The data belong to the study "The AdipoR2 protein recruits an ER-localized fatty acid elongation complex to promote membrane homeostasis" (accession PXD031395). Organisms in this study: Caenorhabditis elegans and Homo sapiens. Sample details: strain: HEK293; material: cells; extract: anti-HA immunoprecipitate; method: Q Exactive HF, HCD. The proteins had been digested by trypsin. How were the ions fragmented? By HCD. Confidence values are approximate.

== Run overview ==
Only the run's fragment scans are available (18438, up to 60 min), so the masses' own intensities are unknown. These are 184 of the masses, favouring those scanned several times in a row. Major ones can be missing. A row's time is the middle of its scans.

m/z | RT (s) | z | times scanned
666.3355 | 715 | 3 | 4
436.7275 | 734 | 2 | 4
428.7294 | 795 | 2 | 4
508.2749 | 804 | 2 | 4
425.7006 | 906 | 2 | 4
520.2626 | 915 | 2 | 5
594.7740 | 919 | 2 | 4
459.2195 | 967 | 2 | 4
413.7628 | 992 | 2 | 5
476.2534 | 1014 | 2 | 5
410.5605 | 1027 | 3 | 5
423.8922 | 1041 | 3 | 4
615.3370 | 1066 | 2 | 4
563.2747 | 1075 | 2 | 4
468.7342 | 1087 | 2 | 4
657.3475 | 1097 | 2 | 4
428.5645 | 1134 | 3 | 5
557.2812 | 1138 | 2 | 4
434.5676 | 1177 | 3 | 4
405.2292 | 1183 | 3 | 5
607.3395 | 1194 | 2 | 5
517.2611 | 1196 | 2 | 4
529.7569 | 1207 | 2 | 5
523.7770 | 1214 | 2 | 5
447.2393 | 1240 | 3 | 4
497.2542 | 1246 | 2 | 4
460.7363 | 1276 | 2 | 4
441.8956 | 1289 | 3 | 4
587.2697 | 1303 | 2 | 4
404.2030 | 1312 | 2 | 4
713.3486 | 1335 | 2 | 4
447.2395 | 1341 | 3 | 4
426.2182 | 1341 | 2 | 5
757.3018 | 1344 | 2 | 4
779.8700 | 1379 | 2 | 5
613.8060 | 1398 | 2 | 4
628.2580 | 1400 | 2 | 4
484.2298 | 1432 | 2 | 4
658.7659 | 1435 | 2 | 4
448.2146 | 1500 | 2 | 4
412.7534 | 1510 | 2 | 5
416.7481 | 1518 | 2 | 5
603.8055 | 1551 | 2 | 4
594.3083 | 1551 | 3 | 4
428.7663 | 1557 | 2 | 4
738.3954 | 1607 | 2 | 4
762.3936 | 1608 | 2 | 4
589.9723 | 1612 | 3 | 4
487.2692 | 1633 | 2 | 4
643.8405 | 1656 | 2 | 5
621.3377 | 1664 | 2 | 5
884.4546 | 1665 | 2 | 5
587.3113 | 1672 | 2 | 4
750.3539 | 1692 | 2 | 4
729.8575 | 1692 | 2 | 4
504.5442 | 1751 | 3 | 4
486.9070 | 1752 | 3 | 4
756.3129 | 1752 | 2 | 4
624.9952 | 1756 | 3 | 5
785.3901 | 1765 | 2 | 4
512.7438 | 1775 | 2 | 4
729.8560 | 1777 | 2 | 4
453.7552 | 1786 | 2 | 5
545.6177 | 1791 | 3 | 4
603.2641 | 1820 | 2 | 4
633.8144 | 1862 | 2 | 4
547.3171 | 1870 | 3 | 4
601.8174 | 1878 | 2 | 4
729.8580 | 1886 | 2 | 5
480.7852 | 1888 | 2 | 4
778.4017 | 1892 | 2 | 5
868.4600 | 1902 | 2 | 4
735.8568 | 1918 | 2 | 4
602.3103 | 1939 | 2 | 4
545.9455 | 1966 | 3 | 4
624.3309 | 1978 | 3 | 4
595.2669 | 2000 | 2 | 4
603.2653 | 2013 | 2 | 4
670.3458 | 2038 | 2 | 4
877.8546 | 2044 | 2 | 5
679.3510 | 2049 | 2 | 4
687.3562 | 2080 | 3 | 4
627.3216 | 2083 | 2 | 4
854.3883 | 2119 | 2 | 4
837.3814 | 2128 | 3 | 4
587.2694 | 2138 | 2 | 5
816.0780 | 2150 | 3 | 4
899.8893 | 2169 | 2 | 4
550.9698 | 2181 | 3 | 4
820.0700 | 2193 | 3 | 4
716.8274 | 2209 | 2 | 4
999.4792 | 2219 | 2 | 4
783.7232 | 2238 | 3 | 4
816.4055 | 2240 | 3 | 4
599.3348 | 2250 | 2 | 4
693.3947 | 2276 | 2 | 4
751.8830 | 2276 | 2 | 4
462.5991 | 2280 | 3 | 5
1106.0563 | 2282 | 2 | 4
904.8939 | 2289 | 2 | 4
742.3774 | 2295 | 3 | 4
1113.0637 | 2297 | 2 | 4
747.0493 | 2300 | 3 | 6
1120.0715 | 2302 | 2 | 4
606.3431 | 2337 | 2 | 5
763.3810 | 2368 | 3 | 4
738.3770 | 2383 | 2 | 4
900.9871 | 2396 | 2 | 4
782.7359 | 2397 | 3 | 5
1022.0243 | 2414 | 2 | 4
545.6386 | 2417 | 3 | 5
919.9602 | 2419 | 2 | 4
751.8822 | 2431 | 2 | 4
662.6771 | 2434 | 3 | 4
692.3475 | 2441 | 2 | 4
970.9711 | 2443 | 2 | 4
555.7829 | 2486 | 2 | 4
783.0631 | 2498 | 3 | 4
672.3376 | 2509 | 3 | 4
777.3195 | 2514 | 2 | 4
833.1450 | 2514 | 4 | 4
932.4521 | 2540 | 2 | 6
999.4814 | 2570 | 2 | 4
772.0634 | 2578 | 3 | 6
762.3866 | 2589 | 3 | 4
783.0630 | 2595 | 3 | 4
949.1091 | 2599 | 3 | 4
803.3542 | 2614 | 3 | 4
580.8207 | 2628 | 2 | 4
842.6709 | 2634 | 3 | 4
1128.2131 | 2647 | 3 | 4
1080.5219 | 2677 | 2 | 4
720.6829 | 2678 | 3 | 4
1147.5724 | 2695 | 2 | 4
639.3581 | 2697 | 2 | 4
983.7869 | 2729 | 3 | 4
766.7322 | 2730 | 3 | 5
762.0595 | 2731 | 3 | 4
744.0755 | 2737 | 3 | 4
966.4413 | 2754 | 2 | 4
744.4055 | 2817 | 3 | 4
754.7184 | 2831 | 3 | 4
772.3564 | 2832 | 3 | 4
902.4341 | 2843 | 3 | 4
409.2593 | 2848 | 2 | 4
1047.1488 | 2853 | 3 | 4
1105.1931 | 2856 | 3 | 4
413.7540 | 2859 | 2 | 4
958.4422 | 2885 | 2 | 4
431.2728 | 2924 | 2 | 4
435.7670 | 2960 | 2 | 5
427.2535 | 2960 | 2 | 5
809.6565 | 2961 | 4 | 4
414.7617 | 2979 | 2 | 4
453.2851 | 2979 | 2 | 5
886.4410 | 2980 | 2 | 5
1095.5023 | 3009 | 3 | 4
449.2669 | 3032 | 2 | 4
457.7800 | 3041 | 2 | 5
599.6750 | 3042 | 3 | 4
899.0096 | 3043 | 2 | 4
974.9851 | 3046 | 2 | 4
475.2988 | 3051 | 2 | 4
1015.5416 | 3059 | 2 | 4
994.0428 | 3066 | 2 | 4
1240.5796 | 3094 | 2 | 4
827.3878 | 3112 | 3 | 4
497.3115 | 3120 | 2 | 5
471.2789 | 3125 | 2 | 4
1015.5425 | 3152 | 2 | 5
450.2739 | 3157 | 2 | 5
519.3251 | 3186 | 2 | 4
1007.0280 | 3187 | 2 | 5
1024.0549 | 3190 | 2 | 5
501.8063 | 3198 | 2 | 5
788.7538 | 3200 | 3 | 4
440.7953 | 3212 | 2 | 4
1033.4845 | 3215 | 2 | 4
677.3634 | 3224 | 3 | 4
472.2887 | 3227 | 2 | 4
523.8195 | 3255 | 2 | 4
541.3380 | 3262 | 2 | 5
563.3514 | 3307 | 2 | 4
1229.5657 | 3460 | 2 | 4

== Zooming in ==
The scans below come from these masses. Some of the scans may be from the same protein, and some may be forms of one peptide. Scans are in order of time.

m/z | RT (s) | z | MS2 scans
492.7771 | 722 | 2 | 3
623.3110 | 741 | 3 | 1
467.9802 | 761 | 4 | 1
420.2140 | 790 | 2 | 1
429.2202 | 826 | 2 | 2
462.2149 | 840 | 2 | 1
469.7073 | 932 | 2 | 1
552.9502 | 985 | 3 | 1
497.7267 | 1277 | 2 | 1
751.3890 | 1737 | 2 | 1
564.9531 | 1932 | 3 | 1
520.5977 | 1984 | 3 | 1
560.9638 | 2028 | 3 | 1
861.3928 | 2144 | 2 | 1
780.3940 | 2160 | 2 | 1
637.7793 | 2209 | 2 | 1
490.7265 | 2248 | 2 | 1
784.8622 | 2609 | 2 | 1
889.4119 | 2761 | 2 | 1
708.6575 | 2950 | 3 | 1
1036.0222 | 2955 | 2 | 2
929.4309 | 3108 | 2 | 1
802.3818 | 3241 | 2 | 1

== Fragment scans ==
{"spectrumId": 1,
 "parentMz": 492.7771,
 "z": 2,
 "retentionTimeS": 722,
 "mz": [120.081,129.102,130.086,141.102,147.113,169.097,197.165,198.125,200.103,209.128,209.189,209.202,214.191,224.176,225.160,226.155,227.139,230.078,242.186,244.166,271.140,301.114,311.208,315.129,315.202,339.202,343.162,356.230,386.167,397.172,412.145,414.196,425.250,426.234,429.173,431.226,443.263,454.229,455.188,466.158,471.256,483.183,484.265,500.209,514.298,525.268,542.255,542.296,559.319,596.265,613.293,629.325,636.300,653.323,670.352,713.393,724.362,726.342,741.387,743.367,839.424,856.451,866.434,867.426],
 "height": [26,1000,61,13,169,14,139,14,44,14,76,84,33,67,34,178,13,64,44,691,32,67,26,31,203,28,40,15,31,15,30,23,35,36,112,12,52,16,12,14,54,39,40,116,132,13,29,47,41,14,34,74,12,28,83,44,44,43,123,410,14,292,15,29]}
Best candidate: KLNDAQAPK
Estimated confidence: 0.99
Labelled peaks: 129.102 -> y1-H2O; 130.086 -> y1-NH3; 141.102 -> internal AP-CO; 147.113 -> y1; 169.097 -> internal AP; 200.103 -> internal AQ; 214.191 -> a2; 224.176 -> b2-H2O; 225.160 -> b2-NH3; 226.155 -> y2-H2O; 227.139 -> y2-NH3; 230.078 -> internal ND; 242.186 -> b2; 244.166 -> y2; 271.140 -> internal AQA; 301.114 -> internal NDA; 315.129 -> internal DAQ; 315.202 -> y3; 339.202 -> b3-NH3; 343.162 -> internal LND; 356.230 -> b3; 386.167 -> internal DAQA; 414.196 -> internal LNDA; 425.250 -> y4-H2O; 426.234 -> y4-NH3; 429.173 -> internal NDAQ; 443.263 -> y4; 454.229 -> b4-NH3; 471.256 -> b4; 484.265 -> precursor-NH3++; 514.298 -> y5; 525.268 -> b5-NH3; 542.296 -> b5; 629.325 -> y6; 653.323 -> b6-NH3; 670.352 -> b6; 713.393 -> a7; 724.362 -> b7-NH3; 726.342 -> y7-NH3; 741.387 -> b7; 743.367 -> y7; 839.424 -> y8-NH3; 856.451 -> y8

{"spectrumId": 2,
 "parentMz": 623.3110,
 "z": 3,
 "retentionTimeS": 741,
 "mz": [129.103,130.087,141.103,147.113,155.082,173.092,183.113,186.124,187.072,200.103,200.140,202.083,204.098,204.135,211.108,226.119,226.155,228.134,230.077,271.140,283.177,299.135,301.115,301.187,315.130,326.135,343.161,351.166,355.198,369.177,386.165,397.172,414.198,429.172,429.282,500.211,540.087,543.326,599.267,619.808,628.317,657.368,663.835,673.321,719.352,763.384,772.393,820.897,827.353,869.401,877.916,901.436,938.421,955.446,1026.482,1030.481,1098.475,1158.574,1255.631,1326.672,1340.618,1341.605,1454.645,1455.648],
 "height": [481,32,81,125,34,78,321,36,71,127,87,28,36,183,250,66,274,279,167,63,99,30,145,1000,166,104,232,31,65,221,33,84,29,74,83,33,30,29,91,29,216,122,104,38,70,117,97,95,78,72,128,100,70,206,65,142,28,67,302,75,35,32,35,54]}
Best candidate: LNDAQAPKEEDNNKPGK
Estimated confidence: 0.99
Labelled peaks: 129.103 -> y1-H2O; 130.087 -> y1-NH3; 147.113 -> y1; 155.082 -> internal PG; 186.124 -> y2-H2O; 187.072 -> internal DA; 200.103 -> internal AQ; 200.140 -> a2; 202.083 -> internal ND-CO; 204.135 -> y2; 211.108 -> b2-NH3; 226.155 -> internal PK; 228.134 -> b2; 230.077 -> internal ND; 271.140 -> internal AQA; 283.177 -> y3-H2O; 301.115 -> internal NDA; 301.187 -> y3; 315.130 -> internal DAQ; 326.135 -> b3-NH3; 343.161 -> b3; 355.198 -> internal PKE; 386.165 -> internal DAQA; 397.172 -> b4-NH3; 414.198 -> b4; 429.172 -> internal NDAQ; 429.282 -> y4; 543.326 -> y5; 599.267 -> internal PKEED; 619.808 -> y11-NH3++; 628.317 -> y11++; 657.368 -> y6; 663.835 -> y12++; 719.352 -> y13-NH3++; 763.384 -> y14++; 772.393 -> y7; 820.897 -> y15++; 869.401 -> y16-NH3++; 877.916 -> y16++; 901.436 -> y8; 1030.481 -> y9; 1158.574 -> y10; 1255.631 -> y11; 1326.672 -> y12

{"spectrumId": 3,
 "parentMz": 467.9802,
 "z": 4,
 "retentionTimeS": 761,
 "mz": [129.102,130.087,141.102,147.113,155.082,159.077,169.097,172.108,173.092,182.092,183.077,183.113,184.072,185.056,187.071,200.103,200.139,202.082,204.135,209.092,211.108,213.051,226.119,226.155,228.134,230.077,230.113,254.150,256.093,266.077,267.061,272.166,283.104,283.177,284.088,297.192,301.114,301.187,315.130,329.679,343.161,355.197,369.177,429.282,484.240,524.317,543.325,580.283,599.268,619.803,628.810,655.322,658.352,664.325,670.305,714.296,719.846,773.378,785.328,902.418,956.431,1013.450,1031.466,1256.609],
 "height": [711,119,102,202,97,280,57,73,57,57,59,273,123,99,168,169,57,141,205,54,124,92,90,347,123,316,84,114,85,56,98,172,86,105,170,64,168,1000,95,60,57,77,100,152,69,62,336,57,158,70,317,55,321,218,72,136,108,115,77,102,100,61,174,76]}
Against scan 2, the neutral mass is about 0.98 Da heavier. The peaks in common include that scan's b2, b3, y1, y2, y3, y4 and y5. Moved by the same mass: that scan's y6 to 658.352, y7 to 773.378, y8 to 902.418, y9 to 1031.466, y11 to 1256.609.
Best candidate: LNDAQAPKEEDN(+0.98)NKPGK
Estimated confidence: 0.98
Labelled peaks: 129.102 -> y1-H2O; 130.087 -> y1-NH3; 141.102 -> internal AP-CO; 147.113 -> y1; 155.082 -> internal PG; 159.077 -> internal DA-CO; 169.097 -> internal AP; 172.108 -> internal AQ-CO; 187.071 -> internal DA; 200.103 -> internal AQ; 200.139 -> a2; 202.082 -> internal ND-CO; 204.135 -> y2; 211.108 -> b2-NH3; 226.155 -> internal PK; 228.134 -> b2; 230.077 -> internal ND; 272.166 -> y5++; 283.177 -> y3-H2O; 297.192 -> internal APK; 301.114 -> internal NDA; 301.187 -> y3; 315.130 -> internal DAQ; 329.679 -> y6++; 343.161 -> b3; 355.197 -> internal PKE; 429.282 -> y4; 484.240 -> internal PKEE; 543.325 -> y5; 580.283 -> y10++; 599.268 -> internal PKEED; 619.803 -> y11-H2O++; 628.810 -> y11++; 655.322 -> y12-H2O++; 658.352 -> y6; 664.325 -> y12++; 714.296 -> internal PKEEDN(+0.98); 719.846 -> y13-NH3++; 773.378 -> y7; 902.418 -> y8; 1013.450 -> y9-H2O; 1031.466 -> y9; 1256.609 -> y11

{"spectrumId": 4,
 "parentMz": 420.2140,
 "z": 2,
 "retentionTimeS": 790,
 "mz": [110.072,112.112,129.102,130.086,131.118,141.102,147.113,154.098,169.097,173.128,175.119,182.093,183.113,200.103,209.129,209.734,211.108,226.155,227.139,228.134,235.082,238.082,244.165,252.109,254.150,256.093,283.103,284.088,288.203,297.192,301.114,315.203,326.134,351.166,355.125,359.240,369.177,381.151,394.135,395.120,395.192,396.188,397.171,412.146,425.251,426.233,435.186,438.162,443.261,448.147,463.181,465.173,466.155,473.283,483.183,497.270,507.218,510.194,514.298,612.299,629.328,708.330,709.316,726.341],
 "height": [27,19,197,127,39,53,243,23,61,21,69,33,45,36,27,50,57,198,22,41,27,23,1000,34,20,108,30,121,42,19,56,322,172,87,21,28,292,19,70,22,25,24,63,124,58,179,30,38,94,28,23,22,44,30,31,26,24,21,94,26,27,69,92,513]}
Relative to scan 1, this peptide measures about 145.13 Da lighter. The peaks in common include that scan's y1, y2, y3, y4, y5 and y6. Moved by the same mass: scan 1's b3 to 211.108 (b2 here), b4 to 326.134 (b3 here), b5 to 397.171 (b4 here).
Best candidate: LN(-17.03)DAQAPK
Estimated confidence: 0.65
Labelled peaks: 129.102 -> y1-H2O; 130.086 -> y1-NH3; 141.102 -> internal AP-CO; 147.113 -> y1; 169.097 -> internal AP; 183.113 -> a2; 200.103 -> internal AQ; 211.108 -> b2; 226.155 -> y2-H2O; 227.139 -> y2-NH3; 244.165 -> y2; 284.088 -> internal N(-17.03)DA; 297.192 -> y3-H2O; 315.203 -> y3; 326.134 -> b3; 369.177 -> a4; 397.171 -> b4; 412.146 -> internal N(-17.03)DAQ; 425.251 -> y4-H2O; 426.233 -> y4-NH3; 443.261 -> y4; 497.270 -> y5-NH3; 507.218 -> b5-H2O; 514.298 -> y5; 612.299 -> y6-NH3; 629.328 -> y6; 708.330 -> y7-H2O; 709.316 -> y7-NH3; 726.341 -> y7

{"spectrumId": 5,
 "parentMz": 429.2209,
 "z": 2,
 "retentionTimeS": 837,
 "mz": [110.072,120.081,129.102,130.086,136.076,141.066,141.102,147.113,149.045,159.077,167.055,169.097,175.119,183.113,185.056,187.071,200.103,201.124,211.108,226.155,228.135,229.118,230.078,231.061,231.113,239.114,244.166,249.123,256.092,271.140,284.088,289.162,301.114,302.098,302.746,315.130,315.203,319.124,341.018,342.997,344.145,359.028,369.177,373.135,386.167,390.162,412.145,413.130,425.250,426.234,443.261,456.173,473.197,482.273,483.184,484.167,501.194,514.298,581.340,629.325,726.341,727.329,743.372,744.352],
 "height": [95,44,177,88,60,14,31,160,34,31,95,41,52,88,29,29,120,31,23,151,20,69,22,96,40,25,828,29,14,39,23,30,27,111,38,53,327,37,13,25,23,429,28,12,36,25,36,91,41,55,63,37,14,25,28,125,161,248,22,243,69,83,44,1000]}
Compared with scan 1, the neutral mass is about 127.11 Da lighter. Shared peaks include scan 1's y1, y2, y3, y4, y5 and y6. Shifted by that mass: that scan's b3 to 229.118 (b2 here), b4 to 344.145 (b3 here).
Best candidate: LN(+0.98)DAQAPK
Estimated confidence: 0.99
Labelled peaks: 129.102 -> y1-H2O; 130.086 -> y1-NH3; 141.102 -> internal AP-CO; 147.113 -> y1; 159.077 -> internal DA-CO; 169.097 -> internal AP; 187.071 -> internal DA; 200.103 -> internal AQ; 201.124 -> a2; 211.108 -> b2-H2O; 226.155 -> y2-H2O; 229.118 -> b2; 231.061 -> internal N(+0.98)D; 244.166 -> y2; 271.140 -> internal AQA; 302.098 -> internal N(+0.98)DA; 315.130 -> internal DAQ; 315.203 -> y3; 344.145 -> b3; 386.167 -> internal DAQA; 425.250 -> y4-H2O; 426.234 -> y4-NH3; 443.261 -> y4; 514.298 -> y5; 629.325 -> y6; 726.341 -> y7-H2O; 727.329 -> y7-NH3; 744.352 -> y7

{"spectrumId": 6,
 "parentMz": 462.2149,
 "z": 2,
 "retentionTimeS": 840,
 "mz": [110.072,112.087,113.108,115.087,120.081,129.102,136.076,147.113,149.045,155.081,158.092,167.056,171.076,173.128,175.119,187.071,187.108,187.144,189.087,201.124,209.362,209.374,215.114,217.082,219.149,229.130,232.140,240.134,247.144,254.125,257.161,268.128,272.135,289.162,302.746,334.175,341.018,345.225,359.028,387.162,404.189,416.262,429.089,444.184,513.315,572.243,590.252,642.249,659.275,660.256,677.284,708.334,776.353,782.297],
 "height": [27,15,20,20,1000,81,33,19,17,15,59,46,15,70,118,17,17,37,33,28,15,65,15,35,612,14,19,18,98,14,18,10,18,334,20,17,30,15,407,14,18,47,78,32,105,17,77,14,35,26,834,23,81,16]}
Best candidate: FVSEGDGGR
Estimated confidence: 0.99
Labelled peaks: 112.087 -> imm. R-NH3; 120.081 -> imm. F; 158.092 -> y1-NH3; 175.119 -> y1; 187.071 -> internal EG; 187.108 -> internal VS; 189.087 -> internal SE-CO; 215.114 -> y2-NH3; 217.082 -> internal SE; 219.149 -> a2; 232.140 -> y2; 247.144 -> b2; 272.135 -> y3-NH3; 289.162 -> y3; 334.175 -> b3; 387.162 -> y4-NH3; 404.189 -> y4; 444.184 -> y5-NH3; 572.243 -> y6-H2O; 590.252 -> y6; 659.275 -> y7-H2O; 660.256 -> y7-NH3; 677.284 -> y7; 776.353 -> y8

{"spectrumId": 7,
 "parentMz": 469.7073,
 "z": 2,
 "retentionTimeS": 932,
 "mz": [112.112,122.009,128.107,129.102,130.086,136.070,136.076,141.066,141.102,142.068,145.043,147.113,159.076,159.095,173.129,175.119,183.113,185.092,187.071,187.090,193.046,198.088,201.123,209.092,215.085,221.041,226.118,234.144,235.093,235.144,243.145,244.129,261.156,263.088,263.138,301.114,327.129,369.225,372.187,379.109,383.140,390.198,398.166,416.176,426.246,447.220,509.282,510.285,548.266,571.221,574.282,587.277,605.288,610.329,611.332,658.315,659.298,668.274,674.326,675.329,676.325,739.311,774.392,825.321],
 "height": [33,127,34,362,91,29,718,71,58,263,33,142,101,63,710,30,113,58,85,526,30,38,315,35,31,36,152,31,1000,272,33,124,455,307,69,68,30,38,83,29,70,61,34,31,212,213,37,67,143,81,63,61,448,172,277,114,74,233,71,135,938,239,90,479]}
Best candidate: LC(+45.99)AGTGENK
Estimated confidence: 0.99
Labelled peaks: 129.102 -> y1-H2O; 130.086 -> y1-NH3; 141.066 -> internal GT-H2O; 147.113 -> y1; 159.076 -> internal GT; 187.071 -> internal GE; 193.046 -> internal C(+45.99)A-CO; 221.041 -> internal C(+45.99)A; 235.093 -> a2; 243.145 -> y2-H2O; 244.129 -> y2-NH3; 261.156 -> y2; 263.088 -> b2; 301.114 -> internal GEN; 372.187 -> y3-H2O; 379.109 -> internal C(+45.99)AGT; 390.198 -> y3; 447.220 -> y4; 548.266 -> y5; 587.277 -> y6-H2O; 605.288 -> y6; 658.315 -> y7-H2O; 659.298 -> y7-NH3; 676.325 -> y7; 825.321 -> y8

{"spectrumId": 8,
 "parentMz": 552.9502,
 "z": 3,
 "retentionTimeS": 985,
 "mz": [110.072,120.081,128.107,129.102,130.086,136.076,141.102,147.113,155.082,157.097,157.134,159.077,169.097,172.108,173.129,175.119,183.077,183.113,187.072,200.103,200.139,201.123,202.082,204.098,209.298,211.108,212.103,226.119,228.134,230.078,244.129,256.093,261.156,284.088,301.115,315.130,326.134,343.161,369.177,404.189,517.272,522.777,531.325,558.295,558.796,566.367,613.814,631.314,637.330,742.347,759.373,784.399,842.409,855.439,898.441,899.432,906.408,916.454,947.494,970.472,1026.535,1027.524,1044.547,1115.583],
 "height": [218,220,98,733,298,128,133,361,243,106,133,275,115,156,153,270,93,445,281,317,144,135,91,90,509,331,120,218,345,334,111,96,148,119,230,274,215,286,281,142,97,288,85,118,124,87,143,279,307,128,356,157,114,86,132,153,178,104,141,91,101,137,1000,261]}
Best candidate: LNDAQAPKADN(-17.03)KFNK
Estimated confidence: 0.55
Other contenders: LNDAQAPKADNKFN(-17.03)K [0.10]
These differ only in where the modification sits.
Labelled peaks (best match): 120.081 -> imm. F; 129.102 -> y1-H2O; 130.086 -> y1-NH3; 147.113 -> y1; 200.139 -> a2; 211.108 -> b2-NH3; 228.134 -> b2; 244.129 -> y2-NH3; 261.156 -> y2; 284.088 -> internal ADN(-17.03); 301.115 -> internal NDA; 315.130 -> internal DAQ; 326.134 -> b3-NH3; 343.161 -> b3; 522.777 -> y9++; 558.295 -> y10++; 558.796 -> y10++ M+1; 613.814 -> y11-NH3++; 637.330 -> internal PKADN(-17.03)K; 947.494 -> y8; 1026.535 -> y9-H2O; 1027.524 -> y9-NH3; 1044.547 -> y9; 1115.583 -> y10

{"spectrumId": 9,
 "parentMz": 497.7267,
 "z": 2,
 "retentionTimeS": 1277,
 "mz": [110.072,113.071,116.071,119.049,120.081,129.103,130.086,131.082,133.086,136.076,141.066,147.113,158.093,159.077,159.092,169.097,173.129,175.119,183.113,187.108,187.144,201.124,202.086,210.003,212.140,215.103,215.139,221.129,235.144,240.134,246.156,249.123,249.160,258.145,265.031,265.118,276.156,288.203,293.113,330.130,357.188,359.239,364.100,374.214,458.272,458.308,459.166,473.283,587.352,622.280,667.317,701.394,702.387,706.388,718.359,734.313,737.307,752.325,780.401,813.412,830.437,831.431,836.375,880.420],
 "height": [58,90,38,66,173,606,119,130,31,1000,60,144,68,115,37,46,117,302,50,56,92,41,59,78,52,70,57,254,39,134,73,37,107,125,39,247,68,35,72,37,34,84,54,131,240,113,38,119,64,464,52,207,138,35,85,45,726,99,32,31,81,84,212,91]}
Best candidate: GTVDC(+45.99)VQAR
Estimated confidence: 0.99
Labelled peaks: 131.082 -> a2; 141.066 -> b2-H2O; 158.093 -> y1-NH3; 159.077 -> b2; 175.119 -> y1; 240.134 -> b3-H2O; 246.156 -> y2; 258.145 -> b3; 357.188 -> y3-NH3; 364.100 -> internal VDC(+45.99); 374.214 -> y3; 473.283 -> y4; 622.280 -> y5; 737.307 -> y6; 836.375 -> y7
Apparently also in the isolation window: YENEVALR [z=2] - 288.203 -> y2; 293.113 -> b2; 359.239 -> y3; 458.308 -> y4; 587.352 -> y5; 701.394 -> y6; 830.437 -> y7

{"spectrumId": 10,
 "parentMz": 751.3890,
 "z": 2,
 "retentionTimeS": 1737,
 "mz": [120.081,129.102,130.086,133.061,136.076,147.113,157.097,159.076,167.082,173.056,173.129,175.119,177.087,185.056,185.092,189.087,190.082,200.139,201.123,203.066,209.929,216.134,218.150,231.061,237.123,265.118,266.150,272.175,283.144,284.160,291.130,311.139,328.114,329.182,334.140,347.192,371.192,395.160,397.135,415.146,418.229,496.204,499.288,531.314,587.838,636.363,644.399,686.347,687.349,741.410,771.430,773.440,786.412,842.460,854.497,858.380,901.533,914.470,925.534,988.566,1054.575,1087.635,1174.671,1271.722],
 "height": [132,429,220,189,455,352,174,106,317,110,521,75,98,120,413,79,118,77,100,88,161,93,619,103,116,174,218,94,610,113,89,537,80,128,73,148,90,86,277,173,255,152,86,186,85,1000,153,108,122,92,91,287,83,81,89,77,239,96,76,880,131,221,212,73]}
Best candidate: DDPSVSKEILAEAK
Estimated confidence: 0.99
Labelled peaks: 129.102 -> y1-H2O; 130.086 -> y1-NH3; 147.113 -> y1; 157.097 -> internal PS-CO; 167.082 -> internal PS-H2O; 185.092 -> internal PS; 200.139 -> y2-H2O; 201.123 -> y2-NH3; 203.066 -> a2; 216.134 -> internal SK; 218.150 -> y2; 231.061 -> b2; 266.150 -> internal PSV-H2O; 284.160 -> internal PSV; 328.114 -> b3; 329.182 -> y3-H2O; 347.192 -> y3; 371.192 -> internal PSVS; 397.135 -> b4-H2O; 415.146 -> b4; 418.229 -> y4; 496.204 -> b5-H2O; 499.288 -> internal PSVSK; 531.314 -> y5; 587.838 -> y11++; 636.363 -> y12++; 644.399 -> y6; 773.440 -> y7; 858.380 -> b8; 901.533 -> y8; 988.566 -> y9; 1087.635 -> y10; 1174.671 -> y11; 1271.722 -> y12

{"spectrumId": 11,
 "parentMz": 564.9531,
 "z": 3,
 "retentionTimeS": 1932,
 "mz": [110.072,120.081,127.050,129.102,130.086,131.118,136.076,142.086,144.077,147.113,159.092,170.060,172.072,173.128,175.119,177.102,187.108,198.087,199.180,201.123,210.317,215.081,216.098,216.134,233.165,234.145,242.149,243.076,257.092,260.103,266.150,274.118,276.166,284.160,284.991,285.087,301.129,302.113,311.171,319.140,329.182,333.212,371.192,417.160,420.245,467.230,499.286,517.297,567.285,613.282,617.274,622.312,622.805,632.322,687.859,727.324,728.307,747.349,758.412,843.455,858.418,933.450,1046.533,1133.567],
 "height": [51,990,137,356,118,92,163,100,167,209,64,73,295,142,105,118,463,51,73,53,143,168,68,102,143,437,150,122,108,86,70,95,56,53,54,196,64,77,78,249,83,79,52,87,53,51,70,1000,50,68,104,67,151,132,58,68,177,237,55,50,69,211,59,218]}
Best candidate: NGFIQSLK(+58.01)DDPSVSK
Estimated confidence: 0.75
Labelled peaks: 120.081 -> imm. F; 129.102 -> y1-H2O; 130.086 -> y1-NH3; 144.077 -> a2; 147.113 -> y1; 172.072 -> b2; 173.128 -> internal SL-CO; 187.108 -> internal SV; 198.087 -> internal QS-H2O; 201.123 -> internal SL; 216.098 -> internal QS; 216.134 -> y2-H2O; 234.145 -> y2; 242.149 -> internal IQ; 266.150 -> internal PSV-H2O; 284.160 -> internal PSV; 301.129 -> b3-H2O; 302.113 -> b3-NH3; 311.171 -> internal IQS-H2O; 319.140 -> b3; 329.182 -> internal IQS; 333.212 -> y3; 371.192 -> internal PSVS; 417.160 -> internal K(+58.01)DD; 420.245 -> y4; 467.230 -> y8++; 499.286 -> y5-H2O; 517.297 -> y5; 567.285 -> y10++; 622.312 -> y11-H2O++; 622.805 -> y11-NH3++; 632.322 -> y6; 687.859 -> y12++; 747.349 -> y7; 933.450 -> y8; 1046.533 -> y9; 1133.567 -> y10

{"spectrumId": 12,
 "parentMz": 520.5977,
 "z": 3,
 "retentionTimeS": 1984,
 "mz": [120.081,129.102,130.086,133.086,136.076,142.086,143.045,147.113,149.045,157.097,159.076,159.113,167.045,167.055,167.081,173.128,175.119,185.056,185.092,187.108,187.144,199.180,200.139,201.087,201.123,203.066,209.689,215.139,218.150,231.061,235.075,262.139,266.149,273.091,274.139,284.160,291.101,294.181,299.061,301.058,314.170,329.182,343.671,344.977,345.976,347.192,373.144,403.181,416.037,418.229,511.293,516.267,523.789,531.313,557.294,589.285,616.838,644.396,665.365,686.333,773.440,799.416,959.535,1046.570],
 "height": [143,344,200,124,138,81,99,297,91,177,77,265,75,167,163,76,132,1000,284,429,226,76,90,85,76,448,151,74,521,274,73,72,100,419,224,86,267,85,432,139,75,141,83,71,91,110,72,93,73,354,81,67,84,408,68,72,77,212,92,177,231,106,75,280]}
Compared with scan 10, the neutral mass is about 58.01 Da heavier. The peaks in common include scan 10's b2, y1, y2, y3, y4, y5, y6 and y7. Shifted by that mass, divided by the ion's charge: scan 10's y8 to 959.535, y9 to 1046.570, y11++ to 616.838, y12++ to 665.365.
Best candidate: DDPSVSK(+58.01)EILAEAK
Estimated confidence: 0.75
Labelled peaks: 129.102 -> y1-H2O; 130.086 -> y1-NH3; 147.113 -> y1; 200.139 -> y2-H2O; 201.123 -> y2-NH3; 203.066 -> a2; 218.150 -> y2; 231.061 -> b2; 266.149 -> internal PSV-H2O; 274.139 -> internal SVS; 284.160 -> internal PSV; 314.170 -> internal LAE; 329.182 -> y3-H2O; 347.192 -> y3; 403.181 -> internal SK(+58.01)E; 418.229 -> y4; 516.267 -> internal SK(+58.01)EI; 523.789 -> y9++; 531.313 -> y5; 557.294 -> internal PSVSK(+58.01); 616.838 -> y11++; 644.396 -> y6; 665.365 -> y12++; 686.333 -> internal PSVSK(+58.01)E; 773.440 -> y7; 959.535 -> y8; 1046.570 -> y9

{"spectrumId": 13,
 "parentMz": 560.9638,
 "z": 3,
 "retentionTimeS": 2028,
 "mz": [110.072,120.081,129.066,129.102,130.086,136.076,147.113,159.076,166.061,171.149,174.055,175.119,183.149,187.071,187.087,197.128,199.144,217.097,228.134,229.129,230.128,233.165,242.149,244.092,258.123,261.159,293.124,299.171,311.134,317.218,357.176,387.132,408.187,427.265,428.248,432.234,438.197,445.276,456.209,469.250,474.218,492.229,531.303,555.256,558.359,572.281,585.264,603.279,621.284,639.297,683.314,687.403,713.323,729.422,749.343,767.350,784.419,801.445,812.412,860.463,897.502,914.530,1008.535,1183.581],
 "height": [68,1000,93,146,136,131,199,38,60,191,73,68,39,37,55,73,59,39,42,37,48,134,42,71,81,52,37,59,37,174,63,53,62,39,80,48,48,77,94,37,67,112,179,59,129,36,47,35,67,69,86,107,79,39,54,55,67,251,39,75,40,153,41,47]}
Best candidate: K(+162.05)GGSFQLNELQGLK
Estimated confidence: 0.85
Labelled peaks: 120.081 -> imm. F; 129.102 -> y1-H2O; 130.086 -> y1-NH3; 147.113 -> y1; 228.134 -> internal LN; 242.149 -> internal QL; 244.092 -> internal NE; 299.171 -> internal LQG; 317.218 -> y3; 357.176 -> internal LNE; 427.265 -> y4-H2O; 428.248 -> y4-NH3; 445.276 -> y4; 474.218 -> b4-H2O; 492.229 -> b4; 558.359 -> y5; 621.284 -> b5-H2O; 639.297 -> b5; 687.403 -> y6; 749.343 -> b6-H2O; 767.350 -> b6; 784.419 -> y7-NH3; 801.445 -> y7; 897.502 -> y8-NH3; 914.530 -> y8

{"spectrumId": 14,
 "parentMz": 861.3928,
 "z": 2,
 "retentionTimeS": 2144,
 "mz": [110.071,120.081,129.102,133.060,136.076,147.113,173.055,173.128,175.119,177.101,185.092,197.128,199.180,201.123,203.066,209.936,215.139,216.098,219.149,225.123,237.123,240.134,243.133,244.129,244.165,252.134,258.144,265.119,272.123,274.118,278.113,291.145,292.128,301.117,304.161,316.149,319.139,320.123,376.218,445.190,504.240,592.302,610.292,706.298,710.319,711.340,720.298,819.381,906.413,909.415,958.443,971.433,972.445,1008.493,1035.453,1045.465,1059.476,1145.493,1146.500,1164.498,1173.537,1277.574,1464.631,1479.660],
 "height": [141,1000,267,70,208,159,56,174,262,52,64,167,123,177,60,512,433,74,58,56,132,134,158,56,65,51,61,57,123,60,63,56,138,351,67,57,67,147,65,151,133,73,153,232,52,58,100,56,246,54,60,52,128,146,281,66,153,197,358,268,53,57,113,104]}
Best candidate: no peptide assigned

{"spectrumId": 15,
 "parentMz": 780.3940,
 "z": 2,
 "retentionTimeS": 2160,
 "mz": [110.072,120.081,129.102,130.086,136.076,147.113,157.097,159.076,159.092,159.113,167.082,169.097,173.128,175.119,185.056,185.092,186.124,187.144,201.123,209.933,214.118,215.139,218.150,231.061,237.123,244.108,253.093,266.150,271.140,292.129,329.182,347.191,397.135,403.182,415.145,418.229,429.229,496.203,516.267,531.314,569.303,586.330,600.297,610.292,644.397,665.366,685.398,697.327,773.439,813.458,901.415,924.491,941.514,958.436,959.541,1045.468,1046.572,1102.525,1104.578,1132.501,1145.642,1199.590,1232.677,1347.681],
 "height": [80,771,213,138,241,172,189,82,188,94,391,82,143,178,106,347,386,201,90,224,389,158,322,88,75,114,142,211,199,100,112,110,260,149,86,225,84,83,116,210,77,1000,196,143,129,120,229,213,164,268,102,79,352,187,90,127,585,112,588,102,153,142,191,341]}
Against scan 10, the neutral mass is about 58.01 Da heavier. Recurring here: scan 10's b4, y1, y2, y3, y4, y5, y6 and y7. Shifted by that mass, divided by the ion's charge: that scan's y8 to 959.541, y9 to 1046.572, y10 to 1145.642, y11 to 1232.677, y12++ to 665.366.
Best candidate: DDPSVSK(+58.01)EILAEAK
Estimated confidence: 0.75
Labelled peaks: 129.102 -> y1-H2O; 130.086 -> y1-NH3; 147.113 -> y1; 201.123 -> y2-NH3; 218.150 -> y2; 231.061 -> b2; 329.182 -> y3-H2O; 347.191 -> y3; 397.135 -> b4-H2O; 403.182 -> internal SK(+58.01)E; 415.145 -> b4; 418.229 -> y4; 496.203 -> b5-H2O; 516.267 -> internal SK(+58.01)EI; 531.314 -> y5; 644.397 -> y6; 665.366 -> y12++; 773.439 -> y7; 959.541 -> y8; 1046.572 -> y9; 1145.642 -> y10; 1232.677 -> y11

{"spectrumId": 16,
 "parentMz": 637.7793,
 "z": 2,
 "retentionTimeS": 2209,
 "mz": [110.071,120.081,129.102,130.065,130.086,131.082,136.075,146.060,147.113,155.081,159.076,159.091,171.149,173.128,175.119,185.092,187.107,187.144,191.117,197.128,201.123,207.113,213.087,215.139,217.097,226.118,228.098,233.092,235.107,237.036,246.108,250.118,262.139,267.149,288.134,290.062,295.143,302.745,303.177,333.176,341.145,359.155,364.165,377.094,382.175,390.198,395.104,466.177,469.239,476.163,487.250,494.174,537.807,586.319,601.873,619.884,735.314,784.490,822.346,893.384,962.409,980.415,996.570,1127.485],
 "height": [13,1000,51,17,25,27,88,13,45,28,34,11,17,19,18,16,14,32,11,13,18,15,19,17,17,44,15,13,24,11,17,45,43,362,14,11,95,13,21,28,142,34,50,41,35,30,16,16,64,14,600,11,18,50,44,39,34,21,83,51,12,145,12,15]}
Best candidate: FFSASC(+45.99)VPGADK
Estimated confidence: 0.99
Labelled peaks: 120.081 -> imm. F; 129.102 -> y1-H2O; 130.086 -> y1-NH3; 131.082 -> internal SA-CO; 147.113 -> y1; 155.081 -> internal PG; 159.076 -> internal SA; 197.128 -> internal VP; 207.113 -> internal FS-CO; 217.097 -> internal FS-H2O; 226.118 -> internal PGA; 228.098 -> internal SAS-H2O; 235.107 -> internal FS; 237.036 -> internal SC(+45.99); 246.108 -> internal SAS; 262.139 -> y2; 267.149 -> a2; 295.143 -> b2; 333.176 -> y3; 341.145 -> internal PGAD; 359.155 -> y7-H2O++; 364.165 -> b3-H2O; 382.175 -> b3; 390.198 -> y4; 395.104 -> internal SASC(+45.99); 469.239 -> y5-H2O; 487.250 -> y5; 586.319 -> y6; 735.314 -> y7; 822.346 -> y8; 893.384 -> y9; 962.409 -> y10-H2O; 980.415 -> y10; 1127.485 -> y11

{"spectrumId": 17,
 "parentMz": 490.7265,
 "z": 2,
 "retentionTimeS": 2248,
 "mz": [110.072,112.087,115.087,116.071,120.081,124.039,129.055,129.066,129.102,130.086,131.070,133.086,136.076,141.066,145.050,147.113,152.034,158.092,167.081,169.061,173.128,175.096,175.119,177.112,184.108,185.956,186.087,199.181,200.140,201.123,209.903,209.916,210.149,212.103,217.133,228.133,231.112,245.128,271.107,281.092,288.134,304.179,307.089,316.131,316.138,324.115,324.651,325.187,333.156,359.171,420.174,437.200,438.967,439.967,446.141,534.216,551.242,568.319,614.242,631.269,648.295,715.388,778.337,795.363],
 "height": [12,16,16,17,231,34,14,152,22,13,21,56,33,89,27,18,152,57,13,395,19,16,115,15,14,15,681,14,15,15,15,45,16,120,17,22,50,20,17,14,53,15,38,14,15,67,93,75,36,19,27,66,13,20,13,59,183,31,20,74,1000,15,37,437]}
Best candidate: GQFPNLC(+45.99)R
Estimated confidence: 0.99
Labelled peaks: 112.087 -> imm. R-NH3; 120.081 -> imm. F; 158.092 -> a2; 169.061 -> b2-NH3; 175.119 -> y1; 184.108 -> internal PN-CO; 186.087 -> b2; 200.140 -> internal NL-CO; 212.103 -> internal PN; 217.133 -> internal FP-CO; 228.133 -> internal NL; 245.128 -> internal FP; 307.089 -> y2-NH3; 316.131 -> b3-NH3; 316.138 -> y5-NH3++; 324.115 -> y2; 324.651 -> y5++; 325.187 -> internal PNL; 333.156 -> b3; 359.171 -> internal FPN; 420.174 -> y3-NH3; 437.200 -> y3; 534.216 -> y4-NH3; 551.242 -> y4; 631.269 -> y5-NH3; 648.295 -> y5; 778.337 -> y6-NH3; 795.363 -> y6

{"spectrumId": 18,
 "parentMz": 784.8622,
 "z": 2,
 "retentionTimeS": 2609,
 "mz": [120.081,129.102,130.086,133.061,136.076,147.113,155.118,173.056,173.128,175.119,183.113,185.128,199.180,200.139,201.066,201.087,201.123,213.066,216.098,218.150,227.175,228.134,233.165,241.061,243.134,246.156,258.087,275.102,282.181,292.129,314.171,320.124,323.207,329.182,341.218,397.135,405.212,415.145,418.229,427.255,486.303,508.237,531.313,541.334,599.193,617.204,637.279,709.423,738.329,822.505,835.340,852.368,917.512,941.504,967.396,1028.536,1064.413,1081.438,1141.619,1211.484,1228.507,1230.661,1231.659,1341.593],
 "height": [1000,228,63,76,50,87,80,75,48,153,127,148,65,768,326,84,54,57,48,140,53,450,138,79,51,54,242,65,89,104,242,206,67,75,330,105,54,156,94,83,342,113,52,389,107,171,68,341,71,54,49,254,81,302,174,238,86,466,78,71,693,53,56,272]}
Best candidate: NLLFNDNTEC(+45.99)LAR
Estimated confidence: 0.99
Labelled peaks: 120.081 -> imm. F; 175.119 -> y1; 185.128 -> internal LA; 199.180 -> internal LL-CO; 200.139 -> a2; 216.098 -> internal NT; 227.175 -> internal LL; 228.134 -> b2; 246.156 -> y2; 323.207 -> b3-H2O; 341.218 -> b3; 508.237 -> y4; 637.279 -> y5; 738.329 -> y6; 835.340 -> y7-NH3; 852.368 -> y7; 967.396 -> y8; 1064.413 -> y9-NH3; 1081.438 -> y9; 1211.484 -> y10-NH3; 1228.507 -> y10; 1341.593 -> y11

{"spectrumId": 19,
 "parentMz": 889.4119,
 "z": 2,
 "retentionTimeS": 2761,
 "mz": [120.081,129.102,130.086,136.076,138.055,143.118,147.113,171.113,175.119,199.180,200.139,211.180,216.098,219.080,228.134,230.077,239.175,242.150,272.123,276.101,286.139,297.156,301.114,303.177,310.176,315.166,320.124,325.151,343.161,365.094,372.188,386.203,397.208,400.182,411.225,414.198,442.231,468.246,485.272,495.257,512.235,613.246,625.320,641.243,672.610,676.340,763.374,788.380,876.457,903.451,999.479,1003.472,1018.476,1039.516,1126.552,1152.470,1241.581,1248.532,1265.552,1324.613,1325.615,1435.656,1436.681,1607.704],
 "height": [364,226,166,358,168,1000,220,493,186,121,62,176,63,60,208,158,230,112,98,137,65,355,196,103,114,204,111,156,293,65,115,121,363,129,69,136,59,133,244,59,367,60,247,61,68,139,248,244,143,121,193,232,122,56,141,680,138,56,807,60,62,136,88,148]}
Best candidate: AVGDGILC(+45.99)NTYIDSYK
Estimated confidence: 0.99
Labelled peaks: 129.102 -> y1-H2O; 130.086 -> y1-NH3; 136.076 -> imm. Y; 143.118 -> a2; 147.113 -> y1; 171.113 -> b2; 200.139 -> a3; 216.098 -> internal NT; 228.134 -> b3; 230.077 -> internal GDG; 272.123 -> internal VGD; 286.139 -> internal DGI; 310.176 -> y2; 315.166 -> a4; 325.151 -> b4-H2O; 343.161 -> b4; 365.094 -> internal C(+45.99)NT; 372.188 -> a5; 397.208 -> y3; 400.182 -> b5; 495.257 -> b6-H2O; 512.235 -> y4; 625.320 -> y5; 788.380 -> y6; 1003.472 -> y8; 1152.470 -> y9; 1248.532 -> y10-NH3; 1265.552 -> y10; 1435.656 -> y12; 1607.704 -> y14

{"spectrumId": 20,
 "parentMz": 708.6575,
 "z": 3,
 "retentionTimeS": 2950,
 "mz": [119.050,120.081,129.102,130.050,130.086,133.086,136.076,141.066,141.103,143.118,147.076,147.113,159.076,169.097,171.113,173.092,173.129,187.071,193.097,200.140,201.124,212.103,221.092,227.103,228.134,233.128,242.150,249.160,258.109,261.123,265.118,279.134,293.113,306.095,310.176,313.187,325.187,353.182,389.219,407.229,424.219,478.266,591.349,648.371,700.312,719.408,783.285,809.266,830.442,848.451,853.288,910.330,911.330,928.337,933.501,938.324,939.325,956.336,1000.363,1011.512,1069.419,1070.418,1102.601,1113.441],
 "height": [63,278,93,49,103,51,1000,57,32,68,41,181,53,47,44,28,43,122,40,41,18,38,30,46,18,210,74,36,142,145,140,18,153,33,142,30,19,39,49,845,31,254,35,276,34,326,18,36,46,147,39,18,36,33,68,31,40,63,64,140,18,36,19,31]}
Best candidate: ADAVTLDGGFIYEAGLAPYK with an iron(III) ion in place of three protons (+52.911 Da); the site is not settled
Estimated confidence: 0.90
Labelled peaks: 120.081 -> imm. F; 129.102 -> y1-H2O; 130.086 -> y1-NH3; 136.076 -> imm. Y; 141.103 -> internal AP-CO; 143.118 -> internal AV-CO; 147.076 -> y2-NH3++; 147.113 -> y1; 159.076 -> a2; 169.097 -> internal AP; 171.113 -> internal AV; 173.129 -> internal VT-CO; 187.071 -> b2; 201.124 -> internal VT; 233.128 -> internal PY-CO; 242.150 -> internal AGL; 258.109 -> b3; 261.123 -> internal PY; 265.118 -> internal YE-CO; 293.113 -> internal YE; 310.176 -> y2; 313.187 -> internal AGLA; 389.219 -> y3-H2O; 407.229 -> y3; 424.219 -> internal FIY; 478.266 -> y4; 591.349 -> y5; 648.371 -> y6; 719.408 -> y7; 830.442 -> y8-H2O; 848.451 -> y8; 853.288 -> b9; 1000.363 -> b10; 1011.512 -> y9; 1113.441 -> b11

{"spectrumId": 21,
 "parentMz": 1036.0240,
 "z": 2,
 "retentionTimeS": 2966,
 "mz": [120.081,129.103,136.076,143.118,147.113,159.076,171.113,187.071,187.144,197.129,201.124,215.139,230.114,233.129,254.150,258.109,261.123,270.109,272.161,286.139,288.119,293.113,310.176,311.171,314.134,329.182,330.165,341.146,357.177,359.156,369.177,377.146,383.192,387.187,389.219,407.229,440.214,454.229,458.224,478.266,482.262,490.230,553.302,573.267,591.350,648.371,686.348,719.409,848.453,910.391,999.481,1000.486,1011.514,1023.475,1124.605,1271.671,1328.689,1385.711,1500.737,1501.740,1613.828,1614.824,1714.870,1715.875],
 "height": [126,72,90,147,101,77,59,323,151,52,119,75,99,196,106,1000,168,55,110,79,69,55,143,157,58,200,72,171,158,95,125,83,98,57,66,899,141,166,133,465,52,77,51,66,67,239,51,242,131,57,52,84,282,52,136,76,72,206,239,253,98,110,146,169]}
Compared with scan 20, the neutral mass is about 52.92 Da lighter. Shared peaks include that scan's y2, y3, y4, y5, y6, y7, y8 and y9.
Best candidate: ADAVTLDGGFIYEAGLAPYK
Estimated confidence: 0.99
Labelled peaks: 120.081 -> imm. F; 129.103 -> y1-H2O; 136.076 -> imm. Y; 143.118 -> internal AV-CO; 147.113 -> y1; 159.076 -> a2; 171.113 -> internal AV; 187.071 -> b2; 187.144 -> internal TL-CO; 197.129 -> internal TL-H2O; 201.124 -> internal VT; 215.139 -> internal TL; 230.114 -> a3; 233.129 -> internal PY-CO; 254.150 -> internal AVT-H2O; 258.109 -> b3; 261.123 -> internal PY; 272.161 -> internal AVT; 286.139 -> internal DAV; 293.113 -> internal YE; 310.176 -> y2; 329.182 -> a4; 330.165 -> internal TLD; 357.177 -> b4; 377.146 -> internal DGGF; 387.187 -> internal DAVT; 389.219 -> y3-H2O; 407.229 -> y3; 440.214 -> b5-H2O; 458.224 -> b5; 478.266 -> y4; 553.302 -> b6-H2O; 591.350 -> y5; 648.371 -> y6; 719.409 -> y7; 848.453 -> y8; 1011.514 -> y9; 1124.605 -> y10; 1271.671 -> y11; 1328.689 -> y12; 1385.711 -> y13; 1500.737 -> y14; 1501.740 -> y14 M+1; 1613.828 -> y15; 1614.824 -> y15 M+1; 1714.870 -> y16; 1715.875 -> y16 M+1

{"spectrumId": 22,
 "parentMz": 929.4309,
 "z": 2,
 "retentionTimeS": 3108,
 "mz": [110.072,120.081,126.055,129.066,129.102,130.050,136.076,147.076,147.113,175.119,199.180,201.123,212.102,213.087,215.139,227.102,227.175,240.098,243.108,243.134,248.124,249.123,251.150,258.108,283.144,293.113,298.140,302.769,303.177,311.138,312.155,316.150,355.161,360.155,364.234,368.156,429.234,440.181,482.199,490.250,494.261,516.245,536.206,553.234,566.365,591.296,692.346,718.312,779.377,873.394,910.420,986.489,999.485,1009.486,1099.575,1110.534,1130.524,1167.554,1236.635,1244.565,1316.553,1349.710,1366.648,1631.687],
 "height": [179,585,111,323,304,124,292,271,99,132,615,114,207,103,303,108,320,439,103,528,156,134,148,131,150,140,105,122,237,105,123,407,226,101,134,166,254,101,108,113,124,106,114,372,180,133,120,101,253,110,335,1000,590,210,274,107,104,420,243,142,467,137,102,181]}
Best candidate: LLSDLC(+45.99)GTVMSTTDVEK
Estimated confidence: 0.90
Labelled peaks: 129.102 -> y1-H2O; 147.113 -> y1; 199.180 -> a2; 227.175 -> b2; 298.140 -> internal LSD-H2O; 316.150 -> internal LSD; 429.234 -> b4; 490.250 -> y4; 591.296 -> y5; 692.346 -> y6; 779.377 -> y7; 910.420 -> y8; 1009.486 -> y9; 1110.534 -> y10; 1167.554 -> y11; 1316.553 -> y12; 1631.687 -> y15

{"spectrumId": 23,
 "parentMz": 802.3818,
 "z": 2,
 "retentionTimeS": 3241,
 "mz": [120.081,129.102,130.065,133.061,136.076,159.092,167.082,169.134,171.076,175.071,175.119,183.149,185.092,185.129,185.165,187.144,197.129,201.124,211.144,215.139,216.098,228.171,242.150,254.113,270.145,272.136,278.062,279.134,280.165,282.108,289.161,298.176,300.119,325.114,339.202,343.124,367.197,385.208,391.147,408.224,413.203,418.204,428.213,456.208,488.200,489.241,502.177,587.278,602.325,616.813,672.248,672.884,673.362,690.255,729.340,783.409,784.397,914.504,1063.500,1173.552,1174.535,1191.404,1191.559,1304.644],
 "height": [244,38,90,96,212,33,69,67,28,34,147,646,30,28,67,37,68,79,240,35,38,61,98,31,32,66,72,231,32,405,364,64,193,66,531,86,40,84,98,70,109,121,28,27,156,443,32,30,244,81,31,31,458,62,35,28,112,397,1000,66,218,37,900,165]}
Best candidate: DSPIQC(+45.99)IQAIAENR
Estimated confidence: 0.99
Labelled peaks: 167.082 -> internal SP-H2O; 175.071 -> a2; 175.119 -> y1; 183.149 -> internal PI-CO; 185.092 -> internal SP; 185.129 -> internal AI; 211.144 -> internal PI; 242.150 -> internal IQ; 272.136 -> y2-NH3; 278.062 -> internal QC(+45.99); 280.165 -> internal SPI-H2O; 282.108 -> b3-H2O; 289.161 -> y2; 298.176 -> internal SPI; 300.119 -> b3; 339.202 -> internal PIQ; 385.208 -> a4; 391.147 -> internal IQC(+45.99); 413.203 -> b4; 418.204 -> y3; 428.213 -> internal IAEN; 488.200 -> internal PIQC(+45.99); 489.241 -> y4; 587.278 -> y10-H2O++; 602.325 -> y5; 672.248 -> b6-H2O; 673.362 -> y6; 690.255 -> b6; 729.340 -> internal PIQC(+45.99)IQ; 783.409 -> y7-H2O; 784.397 -> y7-NH3; 914.504 -> y8; 1063.500 -> y9; 1173.552 -> y10-H2O; 1174.535 -> y10-NH3; 1191.559 -> y10; 1304.644 -> y11

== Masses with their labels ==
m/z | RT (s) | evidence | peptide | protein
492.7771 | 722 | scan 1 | KLNDAQAPK | spa of Staphylococcus aureus, a contaminant
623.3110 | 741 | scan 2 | LNDAQAPKEEDNNKPGK | spa of Staphylococcus aureus, a contaminant
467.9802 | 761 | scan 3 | LNDAQAPKEEDN(+0.98)NKPGK | spa of Staphylococcus aureus, a contaminant
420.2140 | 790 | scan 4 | LN(-17.03)DAQAPK (uncertain) | spa of Staphylococcus aureus, a contaminant, if the peptide is right
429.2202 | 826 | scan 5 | LN(+0.98)DAQAPK | spa of Staphylococcus aureus, a contaminant
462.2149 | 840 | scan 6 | FVSEGDGGR | PDCD4
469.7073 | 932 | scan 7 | LC(+45.99)AGTGENK | LTF
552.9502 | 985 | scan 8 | LNDAQAPKADN(-17.03)KFNK (uncertain) | spa of Staphylococcus aureus, a contaminant, if the peptide is right
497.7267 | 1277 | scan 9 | GTVDC(+45.99)VQAR | PDCD4
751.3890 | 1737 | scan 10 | DDPSVSKEILAEAK | spa of Staphylococcus aureus, a contaminant
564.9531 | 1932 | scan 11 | NGFIQSLK(+58.01)DDPSVSK (uncertain) | spa of Staphylococcus aureus, a contaminant, if the peptide is right
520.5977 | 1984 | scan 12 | DDPSVSK(+58.01)EILAEAK (uncertain) | spa of Staphylococcus aureus, a contaminant, if the peptide is right
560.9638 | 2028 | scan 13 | K(+162.05)GGSFQLNELQGLK | LTF
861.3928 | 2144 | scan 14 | not assigned | -
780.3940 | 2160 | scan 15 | DDPSVSK(+58.01)EILAEAK (uncertain) | spa of Staphylococcus aureus, a contaminant, if the peptide is right
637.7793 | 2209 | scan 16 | FFSASC(+45.99)VPGADK | LTF
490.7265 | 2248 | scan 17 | GQFPNLC(+45.99)R | LTF
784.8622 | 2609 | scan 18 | NLLFNDNTEC(+45.99)LAR | LTF
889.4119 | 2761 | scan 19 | AVGDGILC(+45.99)NTYIDSYK | PDCD4
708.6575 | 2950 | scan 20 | ADAVTLDGGFIYEAGLAPYK with an iron(III) ion in place of three protons (+52.911 Da); the site is not settled | LTF
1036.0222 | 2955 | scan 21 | ADAVTLDGGFIYEAGLAPYK | LTF
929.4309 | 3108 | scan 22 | LLSDLC(+45.99)GTVMSTTDVEK | PDCD4
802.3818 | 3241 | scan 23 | DSPIQC(+45.99)IQAIAENR | LTF

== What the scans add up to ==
- Scans 1, 2, 3, 5 and 10: 4 peptides of Immunoglobulin G-binding protein A (spa, P38507, Staphylococcus aureus), a common contaminant. These scans cover residues 261-269, 305-318 and 320-336 of its 508 residues. Scans 4, 8, 11, 12 and 15 may belong here too.
- Scans 6, 9, 19 and 22: 4 peptides of Programmed cell death protein 4 (PDCD4, Q53EL6). These scans cover residues 222-238, 268-292 and 455-463 of its 469 residues.
- Scans 7, 13, 16, 17, 18, 20, 21 and 23: 7 peptides of Lactotransferrin (LTF, P02788). These scans cover residues 59-92, 119-132, 171-199 and 659-671 of its 710 residues.